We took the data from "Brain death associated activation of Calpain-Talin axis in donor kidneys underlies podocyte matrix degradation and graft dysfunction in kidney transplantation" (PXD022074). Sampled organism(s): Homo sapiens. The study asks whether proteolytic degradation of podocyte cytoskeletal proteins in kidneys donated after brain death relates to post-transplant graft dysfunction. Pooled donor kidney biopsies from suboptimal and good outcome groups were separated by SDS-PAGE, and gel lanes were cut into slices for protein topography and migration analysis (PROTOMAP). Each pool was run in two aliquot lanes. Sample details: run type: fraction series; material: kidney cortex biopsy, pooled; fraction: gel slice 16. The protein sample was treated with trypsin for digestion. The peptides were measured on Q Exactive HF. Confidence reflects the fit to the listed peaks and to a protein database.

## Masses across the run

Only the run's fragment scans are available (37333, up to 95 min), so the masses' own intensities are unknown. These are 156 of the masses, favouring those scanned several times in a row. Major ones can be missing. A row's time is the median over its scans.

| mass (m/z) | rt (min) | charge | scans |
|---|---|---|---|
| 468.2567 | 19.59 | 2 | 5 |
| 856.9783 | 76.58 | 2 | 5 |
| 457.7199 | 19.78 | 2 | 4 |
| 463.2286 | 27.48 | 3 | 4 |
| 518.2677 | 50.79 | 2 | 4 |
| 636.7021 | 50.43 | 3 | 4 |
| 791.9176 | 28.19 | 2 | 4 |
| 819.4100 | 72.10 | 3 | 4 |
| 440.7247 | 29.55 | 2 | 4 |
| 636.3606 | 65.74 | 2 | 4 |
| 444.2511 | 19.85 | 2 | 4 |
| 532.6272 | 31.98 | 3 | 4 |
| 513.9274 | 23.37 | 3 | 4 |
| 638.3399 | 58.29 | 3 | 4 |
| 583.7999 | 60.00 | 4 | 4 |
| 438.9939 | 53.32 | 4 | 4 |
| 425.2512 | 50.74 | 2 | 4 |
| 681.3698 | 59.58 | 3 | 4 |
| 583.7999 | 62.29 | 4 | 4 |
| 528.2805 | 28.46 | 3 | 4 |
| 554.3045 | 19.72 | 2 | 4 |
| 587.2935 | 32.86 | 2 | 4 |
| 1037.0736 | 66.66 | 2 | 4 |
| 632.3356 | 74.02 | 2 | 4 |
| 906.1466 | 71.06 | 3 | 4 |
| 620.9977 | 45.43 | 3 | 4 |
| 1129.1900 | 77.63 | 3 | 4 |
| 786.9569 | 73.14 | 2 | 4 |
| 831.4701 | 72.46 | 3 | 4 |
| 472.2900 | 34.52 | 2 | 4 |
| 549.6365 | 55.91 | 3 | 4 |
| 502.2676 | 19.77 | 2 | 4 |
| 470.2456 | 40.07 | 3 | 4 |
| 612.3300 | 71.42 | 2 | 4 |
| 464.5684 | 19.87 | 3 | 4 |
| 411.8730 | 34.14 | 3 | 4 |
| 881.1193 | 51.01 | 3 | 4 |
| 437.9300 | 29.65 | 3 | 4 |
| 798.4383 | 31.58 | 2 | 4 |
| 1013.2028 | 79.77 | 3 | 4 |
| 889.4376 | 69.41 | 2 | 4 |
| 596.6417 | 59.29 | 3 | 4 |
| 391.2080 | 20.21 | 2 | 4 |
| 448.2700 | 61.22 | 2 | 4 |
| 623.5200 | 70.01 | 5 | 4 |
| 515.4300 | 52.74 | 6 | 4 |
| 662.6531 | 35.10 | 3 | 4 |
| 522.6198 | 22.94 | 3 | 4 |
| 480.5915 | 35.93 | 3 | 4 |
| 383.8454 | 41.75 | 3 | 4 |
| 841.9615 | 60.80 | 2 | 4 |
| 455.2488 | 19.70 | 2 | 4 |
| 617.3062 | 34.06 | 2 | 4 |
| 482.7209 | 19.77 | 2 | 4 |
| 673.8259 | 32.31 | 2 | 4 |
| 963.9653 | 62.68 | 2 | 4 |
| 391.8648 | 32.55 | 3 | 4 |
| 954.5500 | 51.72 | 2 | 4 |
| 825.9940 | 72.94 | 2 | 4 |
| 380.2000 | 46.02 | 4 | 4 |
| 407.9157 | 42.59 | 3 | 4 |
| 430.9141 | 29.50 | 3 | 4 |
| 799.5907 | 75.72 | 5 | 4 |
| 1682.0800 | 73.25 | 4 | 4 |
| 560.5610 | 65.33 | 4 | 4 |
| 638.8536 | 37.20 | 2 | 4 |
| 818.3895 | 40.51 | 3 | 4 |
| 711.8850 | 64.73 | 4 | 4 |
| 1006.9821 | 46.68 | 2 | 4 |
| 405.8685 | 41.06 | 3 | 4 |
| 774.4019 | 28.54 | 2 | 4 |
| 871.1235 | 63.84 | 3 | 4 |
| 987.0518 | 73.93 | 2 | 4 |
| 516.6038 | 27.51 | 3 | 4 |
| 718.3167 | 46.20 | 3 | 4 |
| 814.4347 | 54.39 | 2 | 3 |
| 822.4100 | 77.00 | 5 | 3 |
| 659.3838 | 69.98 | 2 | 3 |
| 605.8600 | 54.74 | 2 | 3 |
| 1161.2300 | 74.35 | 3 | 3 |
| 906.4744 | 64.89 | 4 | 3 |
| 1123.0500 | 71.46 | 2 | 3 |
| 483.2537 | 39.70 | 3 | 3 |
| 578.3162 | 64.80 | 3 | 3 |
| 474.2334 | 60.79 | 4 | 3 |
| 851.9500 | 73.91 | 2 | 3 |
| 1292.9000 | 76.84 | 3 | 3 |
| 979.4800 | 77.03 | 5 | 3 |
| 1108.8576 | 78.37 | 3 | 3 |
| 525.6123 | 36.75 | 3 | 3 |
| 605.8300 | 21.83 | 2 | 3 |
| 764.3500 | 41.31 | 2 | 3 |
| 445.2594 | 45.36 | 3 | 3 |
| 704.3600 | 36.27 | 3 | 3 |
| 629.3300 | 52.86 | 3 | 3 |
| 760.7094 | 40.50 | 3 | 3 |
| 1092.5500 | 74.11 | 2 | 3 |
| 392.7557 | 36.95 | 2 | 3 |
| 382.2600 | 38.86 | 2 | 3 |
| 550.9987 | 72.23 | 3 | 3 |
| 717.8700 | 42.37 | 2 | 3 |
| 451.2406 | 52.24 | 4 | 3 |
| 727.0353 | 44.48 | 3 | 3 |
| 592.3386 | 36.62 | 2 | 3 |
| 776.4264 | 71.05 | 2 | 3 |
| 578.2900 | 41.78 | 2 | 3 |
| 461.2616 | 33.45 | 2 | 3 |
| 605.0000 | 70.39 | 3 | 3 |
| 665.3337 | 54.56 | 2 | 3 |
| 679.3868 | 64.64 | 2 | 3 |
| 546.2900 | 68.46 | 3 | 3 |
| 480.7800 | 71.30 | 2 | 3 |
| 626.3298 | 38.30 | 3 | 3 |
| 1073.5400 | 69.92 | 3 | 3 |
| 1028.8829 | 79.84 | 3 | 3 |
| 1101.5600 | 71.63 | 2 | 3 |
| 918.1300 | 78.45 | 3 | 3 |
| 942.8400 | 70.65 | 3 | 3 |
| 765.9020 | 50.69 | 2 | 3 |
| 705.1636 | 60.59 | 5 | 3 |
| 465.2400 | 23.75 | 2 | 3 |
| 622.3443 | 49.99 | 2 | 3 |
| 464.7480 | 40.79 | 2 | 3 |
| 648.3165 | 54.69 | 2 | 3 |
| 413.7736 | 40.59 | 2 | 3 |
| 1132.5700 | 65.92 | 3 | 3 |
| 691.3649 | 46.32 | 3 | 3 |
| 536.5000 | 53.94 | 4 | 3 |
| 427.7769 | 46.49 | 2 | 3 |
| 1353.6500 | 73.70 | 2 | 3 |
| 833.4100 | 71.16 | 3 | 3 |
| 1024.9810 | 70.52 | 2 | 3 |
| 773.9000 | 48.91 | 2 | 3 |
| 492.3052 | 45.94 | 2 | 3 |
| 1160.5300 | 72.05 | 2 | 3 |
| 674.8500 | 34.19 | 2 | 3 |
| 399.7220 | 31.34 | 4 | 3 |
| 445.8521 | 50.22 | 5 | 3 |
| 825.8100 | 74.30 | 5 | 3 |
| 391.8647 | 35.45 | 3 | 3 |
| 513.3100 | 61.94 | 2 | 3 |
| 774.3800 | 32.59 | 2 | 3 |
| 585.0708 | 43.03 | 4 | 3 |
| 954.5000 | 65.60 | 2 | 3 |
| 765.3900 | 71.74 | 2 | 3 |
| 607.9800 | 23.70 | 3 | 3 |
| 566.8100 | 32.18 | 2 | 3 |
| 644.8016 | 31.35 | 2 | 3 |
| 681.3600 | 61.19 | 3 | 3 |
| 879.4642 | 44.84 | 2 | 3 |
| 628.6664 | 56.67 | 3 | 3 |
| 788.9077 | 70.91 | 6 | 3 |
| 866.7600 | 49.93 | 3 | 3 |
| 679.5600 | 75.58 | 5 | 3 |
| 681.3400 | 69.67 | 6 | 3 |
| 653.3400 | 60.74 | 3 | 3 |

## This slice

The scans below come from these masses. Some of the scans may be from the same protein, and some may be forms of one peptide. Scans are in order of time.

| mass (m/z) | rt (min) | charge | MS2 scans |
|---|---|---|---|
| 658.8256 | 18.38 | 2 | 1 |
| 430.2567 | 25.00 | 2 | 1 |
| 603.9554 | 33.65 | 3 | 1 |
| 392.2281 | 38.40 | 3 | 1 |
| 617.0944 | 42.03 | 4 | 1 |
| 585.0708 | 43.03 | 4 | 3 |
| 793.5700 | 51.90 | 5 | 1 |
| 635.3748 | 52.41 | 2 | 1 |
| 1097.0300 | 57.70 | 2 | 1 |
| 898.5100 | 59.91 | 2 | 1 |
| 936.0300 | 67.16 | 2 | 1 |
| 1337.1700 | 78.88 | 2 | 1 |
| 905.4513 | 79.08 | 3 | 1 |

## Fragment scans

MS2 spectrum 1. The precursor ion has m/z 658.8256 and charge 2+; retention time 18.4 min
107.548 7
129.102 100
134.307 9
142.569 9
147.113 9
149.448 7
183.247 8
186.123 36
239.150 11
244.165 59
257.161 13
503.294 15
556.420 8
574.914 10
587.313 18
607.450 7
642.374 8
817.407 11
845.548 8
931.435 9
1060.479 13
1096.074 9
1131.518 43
Peaks accounted for: y1-H2O (129.10); y1 (147.11); b2 (186.12); b3-H2O (239.15); y2 (244.17); b3 (257.16); y6 (587.31); y8 (817.41); y9 (931.44); y10 (1060.48); y11 (1131.52)
Ranked matches:
1) GKAENTEGQGTPK 99%

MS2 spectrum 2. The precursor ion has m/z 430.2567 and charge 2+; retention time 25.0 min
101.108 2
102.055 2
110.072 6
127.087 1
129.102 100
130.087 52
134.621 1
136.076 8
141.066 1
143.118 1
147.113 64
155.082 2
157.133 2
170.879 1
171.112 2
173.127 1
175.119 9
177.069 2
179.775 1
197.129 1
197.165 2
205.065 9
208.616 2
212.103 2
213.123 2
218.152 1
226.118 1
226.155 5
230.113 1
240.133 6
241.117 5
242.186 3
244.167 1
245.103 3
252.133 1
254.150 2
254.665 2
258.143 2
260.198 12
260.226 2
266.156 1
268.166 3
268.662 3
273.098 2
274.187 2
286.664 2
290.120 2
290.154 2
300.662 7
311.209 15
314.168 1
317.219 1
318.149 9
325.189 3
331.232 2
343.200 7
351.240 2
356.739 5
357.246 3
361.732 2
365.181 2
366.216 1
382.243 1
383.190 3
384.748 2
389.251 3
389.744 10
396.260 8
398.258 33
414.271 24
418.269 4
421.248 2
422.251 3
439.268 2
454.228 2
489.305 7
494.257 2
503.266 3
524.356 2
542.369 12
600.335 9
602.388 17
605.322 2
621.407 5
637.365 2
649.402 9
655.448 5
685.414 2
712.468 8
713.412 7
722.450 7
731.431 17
Peaks accounted for: immonium K (101.11); y1-H2O (129.10); y1-NH3 (130.09); b2-CH4SO (141.07); y1 (147.11); a2 (177.07); b2 (205.07); y2-H2O (242.19); b5²⁺ (252.13); b3-CH4SO (254.15); y2 (260.20); GPL internal (268.17); a3 (290.15); b6²⁺ (300.66); b3 (318.15); y7²⁺ (356.74); y3 (357.25); b4-CH4SO (382.24); y4-H2O (396.26); prec-CH4SO²⁺ (398.26); y4 (414.27); prec-H2O²⁺ (421.25); b5-CH4SO (439.27); b5 (503.27); y5 (542.37); b7-CH4SO (649.40); y6 (655.45); y7 (712.47); b7 (713.41)
Ranked matches:
1) M[Oxidation]GLKGPLK 99%
Looks chimeric with: KELASALK, 2+, precursor 430.27. Ions: b2 (258.14); y3 (331.23); y4 (418.27); y5 (489.31); b6 (600.34); y6 (602.39); y7 (731.43)

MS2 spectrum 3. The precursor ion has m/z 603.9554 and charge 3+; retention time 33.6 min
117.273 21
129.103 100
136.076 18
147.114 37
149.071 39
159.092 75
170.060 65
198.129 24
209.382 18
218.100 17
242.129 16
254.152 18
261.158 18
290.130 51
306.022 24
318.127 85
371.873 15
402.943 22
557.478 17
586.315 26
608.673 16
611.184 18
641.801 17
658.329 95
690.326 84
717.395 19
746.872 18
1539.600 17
Peaks accounted for: y1-H2O (129.10); y1 (147.11); immonium W (159.09); y2 (261.16); a2 (290.13); b2 (318.13); y11²⁺ (641.80); y12-CH4SO²⁺ (658.33); y12²⁺ (690.33); y13²⁺ (746.87)
Ranked matches:
1) WMIPSEAKESM[Oxidation]DKNK 90%

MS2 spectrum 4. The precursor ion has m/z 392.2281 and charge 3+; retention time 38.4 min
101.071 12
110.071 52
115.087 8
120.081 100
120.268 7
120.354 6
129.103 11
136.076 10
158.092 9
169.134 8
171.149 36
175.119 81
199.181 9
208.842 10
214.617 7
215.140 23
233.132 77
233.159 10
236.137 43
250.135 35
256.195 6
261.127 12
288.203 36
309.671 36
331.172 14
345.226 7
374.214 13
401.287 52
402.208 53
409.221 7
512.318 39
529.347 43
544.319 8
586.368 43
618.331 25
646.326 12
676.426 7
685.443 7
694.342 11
Peaks accounted for: immonium Q (101.07); immonium F (120.08); y1-NH3 (158.09); y1 (175.12); b5²⁺ (250.14); y2 (288.20); b3 (331.17); a4 (374.21); y3 (401.29); b4 (402.21); y4-NH3 (512.32); y4 (529.35); y9²⁺ (544.32); b6 (646.33)
Ranked matches:
1) SSRAPFQIIR 99%

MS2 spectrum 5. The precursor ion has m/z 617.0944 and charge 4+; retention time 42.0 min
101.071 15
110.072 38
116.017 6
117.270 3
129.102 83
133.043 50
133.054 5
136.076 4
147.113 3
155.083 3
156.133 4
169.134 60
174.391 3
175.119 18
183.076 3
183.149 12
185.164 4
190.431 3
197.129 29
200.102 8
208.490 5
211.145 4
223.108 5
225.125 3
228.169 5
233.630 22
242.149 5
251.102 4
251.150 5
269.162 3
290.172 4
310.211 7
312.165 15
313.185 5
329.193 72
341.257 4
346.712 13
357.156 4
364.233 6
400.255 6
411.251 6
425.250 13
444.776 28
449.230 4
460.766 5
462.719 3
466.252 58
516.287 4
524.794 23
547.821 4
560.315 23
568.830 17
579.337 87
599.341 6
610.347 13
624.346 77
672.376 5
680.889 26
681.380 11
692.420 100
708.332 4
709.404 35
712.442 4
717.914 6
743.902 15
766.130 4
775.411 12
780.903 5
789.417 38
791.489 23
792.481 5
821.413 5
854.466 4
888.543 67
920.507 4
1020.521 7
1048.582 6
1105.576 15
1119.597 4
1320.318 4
Peaks accounted for: immonium Q (101.07); immonium H (110.07); immonium C(cam) (133.04); PG internal (155.08); PV-CO internal (169.13); y1 (175.12); PV internal (197.13); QA internal (200.10); b2-NH3 (211.15); b2 (228.17); y4²⁺ (233.63); LQ internal (242.15); IH internal (251.15); y5²⁺ (290.17); PVI internal (310.21); y3-NH3 (312.17); LQA internal (313.19); y3 (329.19); b3 (341.26); y6²⁺ (346.71); C[Carbamidomethyl]PV internal (357.16); IIH internal (364.23); b8²⁺ (425.25); y8²⁺ (444.78); y4-NH3 (449.23); b9²⁺ (460.77); y4 (466.25); b10-NH3²⁺ (516.29); b10²⁺ (524.79); b11²⁺ (560.32); y5 (579.34); b12²⁺ (624.35); b13-NH3²⁺ (672.38); b13²⁺ (680.89); y6 (692.42); b14²⁺ (709.40); b7 (712.44); b15-NH3²⁺ (780.90); b15²⁺ (789.42); y7 (791.49); y8 (888.54); b10 (1048.58); y21²⁺ (1119.60)
Ranked matches:
1) KVLQATAHAQAQLGC[Carbamidomethyl]PVIIHPGR 99%

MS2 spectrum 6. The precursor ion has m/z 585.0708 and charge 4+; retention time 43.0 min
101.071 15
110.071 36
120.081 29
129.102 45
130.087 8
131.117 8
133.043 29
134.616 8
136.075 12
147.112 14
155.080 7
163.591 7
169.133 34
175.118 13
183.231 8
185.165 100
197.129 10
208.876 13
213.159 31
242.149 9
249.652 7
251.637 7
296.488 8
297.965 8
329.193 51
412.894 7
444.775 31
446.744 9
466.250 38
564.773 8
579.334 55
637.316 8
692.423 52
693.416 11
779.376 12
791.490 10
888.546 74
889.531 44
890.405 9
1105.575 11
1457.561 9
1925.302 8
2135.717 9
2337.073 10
Against scan 5, this peptide measures about 128.09 Da lighter. The peaks in common include that scan's y1, y3, y4, y5, y6, y7, y8 and y8²⁺. Moved by the same mass: scan 5's b3 to 213.16 (b2 here).
Peaks accounted for: immonium Q (101.07); immonium H (110.07); immonium C(cam) (133.04); PG internal (155.08); PV-CO internal (169.13); y1 (175.12); a2 (185.17); PV internal (197.13); b2 (213.16); LQ internal (242.15); y3 (329.19); y8²⁺ (444.78); y4 (466.25); y5 (579.33); y6 (692.42); y7 (791.49); y8 (888.55); y10 (1105.58)
Ranked matches:
1) VLQATAHAQAQLGC[Carbamidomethyl]PVIIHPGR 90%

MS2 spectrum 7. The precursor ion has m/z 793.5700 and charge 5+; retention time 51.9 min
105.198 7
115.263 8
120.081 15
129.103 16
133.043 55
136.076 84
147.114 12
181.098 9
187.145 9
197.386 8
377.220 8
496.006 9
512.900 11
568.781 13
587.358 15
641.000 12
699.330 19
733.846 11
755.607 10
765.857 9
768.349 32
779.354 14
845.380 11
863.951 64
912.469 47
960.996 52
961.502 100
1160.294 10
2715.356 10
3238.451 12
Peaks accounted for: immonium F (120.08); y1-H2O (129.10); immonium C(cam) (133.04); immonium Y (136.08); y1 (147.11); a2 (187.15); y3 (377.22); y5 (587.36); y17³⁺ (641.00); b12²⁺ (699.33); b13²⁺ (779.35); y15²⁺ (863.95); y16²⁺ (912.47); y17²⁺ (961.00); y17²⁺ iso1 (961.50)
Ranked matches:
1) TLTHEHLAMTFDC[Carbamidomethyl]C[Carbamidomethyl]YC[Carbamidomethyl]PPPPC[Carbamidomethyl]QEAISKEPIVMK isolated at M+3 90%

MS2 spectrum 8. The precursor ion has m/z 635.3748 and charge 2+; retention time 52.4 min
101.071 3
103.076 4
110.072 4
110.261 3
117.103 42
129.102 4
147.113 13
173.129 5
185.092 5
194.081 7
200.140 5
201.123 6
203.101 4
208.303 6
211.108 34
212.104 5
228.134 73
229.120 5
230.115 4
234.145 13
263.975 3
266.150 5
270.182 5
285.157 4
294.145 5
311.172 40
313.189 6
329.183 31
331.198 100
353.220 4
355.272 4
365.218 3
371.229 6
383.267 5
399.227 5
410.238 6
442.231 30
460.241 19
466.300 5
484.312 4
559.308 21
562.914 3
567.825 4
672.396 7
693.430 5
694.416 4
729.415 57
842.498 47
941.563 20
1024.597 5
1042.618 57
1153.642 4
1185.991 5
Peaks accounted for: immonium Q (101.07); y1-H2O (129.10); y1 (147.11); TV-CO internal (173.13); PS internal (185.09); a2 (200.14); TV internal (201.12); b2-NH3 (211.11); QT-H2O internal (212.10); b2 (228.13); VE internal (229.12); QT internal (230.12); y2 (234.15); VLG internal (270.18); b3-H2O (311.17); y3-H2O (313.19); b3 (329.18); y3 (331.20); TVLG internal (371.23); VLGL internal (383.27); GLVE internal (399.23); b4-H2O (410.24); y4-H2O (442.23); y4 (460.24); y5 (559.31); y6 (672.40); b7-H2O (693.43); b7-NH3 (694.42); y7 (729.42); y8 (842.50); y9 (941.56); y10-H2O (1024.60); y10 (1042.62); y11-NH3 (1153.64)
Ranked matches:
1) VQTVLGLVEPSK 99%

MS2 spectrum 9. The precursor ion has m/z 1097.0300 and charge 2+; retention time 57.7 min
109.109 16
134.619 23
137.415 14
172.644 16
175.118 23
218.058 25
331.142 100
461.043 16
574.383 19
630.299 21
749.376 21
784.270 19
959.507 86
Peaks accounted for: b2 (218.06); b3 (331.14); y6 (749.38); y8 (959.51)
Ranked matches:
1) C[Carbamidomethyl]GIIGEIGC[Carbamidomethyl]SWPLTESERK isolated at M+1 90%

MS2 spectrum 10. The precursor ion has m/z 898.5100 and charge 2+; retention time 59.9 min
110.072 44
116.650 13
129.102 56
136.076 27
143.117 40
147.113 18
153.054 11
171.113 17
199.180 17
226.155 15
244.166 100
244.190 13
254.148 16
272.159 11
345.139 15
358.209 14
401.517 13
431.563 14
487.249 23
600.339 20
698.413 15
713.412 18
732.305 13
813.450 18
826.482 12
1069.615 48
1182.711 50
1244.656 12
Peaks accounted for: y1-H2O (129.10); a2 (143.12); y1 (147.11); b2 (171.11); y2-H2O (226.16); y2 (244.17); b3-H2O (254.15); b3 (272.16); TEN internal (345.14); y3 (358.21); y4 (487.25); y5 (600.34); y12²⁺ (698.41); y6 (713.41); y14²⁺ (813.45); y9 (1069.62); y10 (1182.71)
Ranked matches:
1) GITENVLDKILIENPK 99%

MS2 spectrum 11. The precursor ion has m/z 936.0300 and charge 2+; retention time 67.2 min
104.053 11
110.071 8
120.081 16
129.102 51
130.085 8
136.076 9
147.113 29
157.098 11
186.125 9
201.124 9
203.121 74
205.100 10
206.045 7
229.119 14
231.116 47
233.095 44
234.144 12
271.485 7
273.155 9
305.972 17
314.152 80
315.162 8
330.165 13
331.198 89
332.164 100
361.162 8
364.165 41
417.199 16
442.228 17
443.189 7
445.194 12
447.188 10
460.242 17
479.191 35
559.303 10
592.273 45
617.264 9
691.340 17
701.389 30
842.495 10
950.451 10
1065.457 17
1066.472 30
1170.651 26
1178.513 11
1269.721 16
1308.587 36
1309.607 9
Compared with scan 8, the neutral mass is about 601.31 Da heavier. Shared peaks include that scan's y1, y2, y3, y4, y5 and y8.
Peaks accounted for: y1-H2O (129.10); y1-NH3 (130.09); y1 (147.11); y2 (234.14); SGK internal (273.16); b3 (330.17); y3 (331.20); b4 (417.20); y4-H2O (442.23); y4 (460.24); y5 (559.30); b7 (701.39); y8 (842.50); y11 (1170.65); y12 (1269.72)
Ranked matches:
1) [Acetyl]-SSLSGKVQTVLGLVEPSK 99%
Looks chimeric with: MVTMVEIDQMVIDGC[Carbamidomethyl]K, 2+, precursor 934.94. Ions: b2 (231.12); b3 (332.16); y3 (364.17); y4 (479.19); y5 (592.27); y6 (691.34)

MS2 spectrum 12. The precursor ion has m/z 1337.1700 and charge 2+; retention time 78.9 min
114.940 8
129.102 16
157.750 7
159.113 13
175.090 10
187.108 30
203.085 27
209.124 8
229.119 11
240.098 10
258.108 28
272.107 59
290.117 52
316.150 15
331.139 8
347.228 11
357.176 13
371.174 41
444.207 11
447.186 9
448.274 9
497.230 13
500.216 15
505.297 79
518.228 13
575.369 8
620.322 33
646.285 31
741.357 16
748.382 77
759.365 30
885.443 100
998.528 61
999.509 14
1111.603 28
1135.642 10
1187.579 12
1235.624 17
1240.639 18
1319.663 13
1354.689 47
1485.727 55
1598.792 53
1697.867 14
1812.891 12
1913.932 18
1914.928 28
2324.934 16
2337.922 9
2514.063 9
Peaks accounted for: y1-H2O (129.10); SV-CO internal (159.11); a2 (175.09); SV internal (187.11); b2 (203.09); VE internal (229.12); EQ-H2O internal (240.10); EQ internal (258.11); b3-H2O (272.11); b3 (290.12); SVE internal (316.15); y3 (347.23); VEQ internal (357.18); b4-H2O (371.17); SVEQ internal (444.21); MSVE internal (447.19); y4 (448.27); b5-H2O (500.22); y5 (505.30); b5 (518.23); y6 (620.32); b6 (646.29); b7-H2O (741.36); y8 (748.38); b7 (759.37); y9 (885.44); y10 (998.53); y11 (1111.60); b11 (1187.58); y23²⁺ (1235.62); y12 (1240.64); y13 (1354.69); y14 (1485.73); y15 (1598.79); y16 (1697.87); y17 (1812.89); y18 (1913.93); y18 iso1 (1914.93)
Ranked matches:
1) AMSVEQLTDVLMNEILHGADGTSIK isolated at M+1 99%

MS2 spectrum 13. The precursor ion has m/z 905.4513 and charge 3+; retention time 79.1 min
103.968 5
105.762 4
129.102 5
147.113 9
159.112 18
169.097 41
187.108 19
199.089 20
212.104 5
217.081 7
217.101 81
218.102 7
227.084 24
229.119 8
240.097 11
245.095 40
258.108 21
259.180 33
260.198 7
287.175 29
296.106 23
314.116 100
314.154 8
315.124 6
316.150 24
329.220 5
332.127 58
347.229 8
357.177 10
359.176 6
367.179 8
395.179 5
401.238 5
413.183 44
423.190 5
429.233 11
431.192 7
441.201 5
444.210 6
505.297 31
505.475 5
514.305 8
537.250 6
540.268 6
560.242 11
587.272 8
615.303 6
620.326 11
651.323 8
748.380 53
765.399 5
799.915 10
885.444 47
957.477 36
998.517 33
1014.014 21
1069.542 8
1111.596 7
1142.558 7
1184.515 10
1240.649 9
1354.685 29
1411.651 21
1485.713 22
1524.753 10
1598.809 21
Peaks accounted for: y1-H2O (129.10); y1 (147.11); SV-CO internal (159.11); SV-H2O internal (169.10); SV internal (187.11); TD internal (217.08); a2 (217.10); b2-H2O (227.08); VE internal (229.12); EQ-H2O internal (240.10); b2 (245.10); EQ internal (258.11); y2 (260.20); b3-H2O (314.12); SVE internal (316.15); y3-H2O (329.22); b3 (332.13); y3 (347.23); VEQ internal (357.18); LMN internal (359.18); b4-H2O (413.18); LTDV internal (429.23); b4 (431.19); SVEQ internal (444.21); y5 (505.30); b5 (560.24); y6 (620.33); y8 (748.38); y15²⁺ (799.92); y9 (885.44); y18²⁺ (957.48); y10 (998.52); y19²⁺ (1014.01); y20-NH3²⁺ (1069.54); y11 (1111.60); y21²⁺ (1142.56); y12 (1240.65); y13 (1354.69); y14 (1485.71); y15 (1598.81)
Ranked matches:
1) [Delta:H(2)C(2)]-AM[Oxidation]SVEQLTDVLMNEILHGADGTSIK 90%

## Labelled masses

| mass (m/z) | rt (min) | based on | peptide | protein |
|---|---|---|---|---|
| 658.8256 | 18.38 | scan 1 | GKAENTEGQGTPK | DNAJC17 |
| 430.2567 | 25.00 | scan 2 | M[Oxidation]GLKGPLK | IDH3A |
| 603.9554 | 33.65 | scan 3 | WMIPSEAKESM[Oxidation]DKNK | IDH3A |
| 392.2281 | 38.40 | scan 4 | SSRAPFQIIR | PTER |
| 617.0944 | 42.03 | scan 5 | KVLQATAHAQAQLGC[Carbamidomethyl]PVIIHPGR | PTER |
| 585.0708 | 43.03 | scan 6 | VLQATAHAQAQLGC[Carbamidomethyl]PVIIHPGR | PTER |
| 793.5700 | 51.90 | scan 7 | TLTHEHLAMTFDC[Carbamidomethyl]C[Carbamidomethyl]YC[Carbamidomethyl]PPPPC[Carbamidomethyl]QEAISKEPIVMK isolated at M+3 | PTER |
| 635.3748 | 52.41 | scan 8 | VQTVLGLVEPSK | PTER |
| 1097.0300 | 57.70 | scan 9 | C[Carbamidomethyl]GIIGEIGC[Carbamidomethyl]SWPLTESERK isolated at M+1 | PTER |
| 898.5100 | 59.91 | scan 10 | GITENVLDKILIENPK | PTER |
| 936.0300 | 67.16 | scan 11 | [Acetyl]-SSLSGKVQTVLGLVEPSK | PTER |
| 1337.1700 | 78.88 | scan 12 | AMSVEQLTDVLMNEILHGADGTSIK isolated at M+1 | PTER |
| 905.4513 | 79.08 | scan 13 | [Delta:H(2)C(2)]-AM[Oxidation]SVEQLTDVLMNEILHGADGTSIK | PTER |

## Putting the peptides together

- Scans 2 and 3: 2 peptides of Isocitrate dehydrogenase [NAD] subunit alpha, mitochondrial (IDH3A, P50213). These scans cover residues 78-100 of its 366 residues.
- Scans 4, 5, 6, 7, 8, 9, 10, 11, 12 and 13: 9 peptides of N-acetyltaurine hydrolase (PTER, Q96BW5). These scans cover residues 2-19, 23-55, 139-214 and 328-343 of its 349 residues.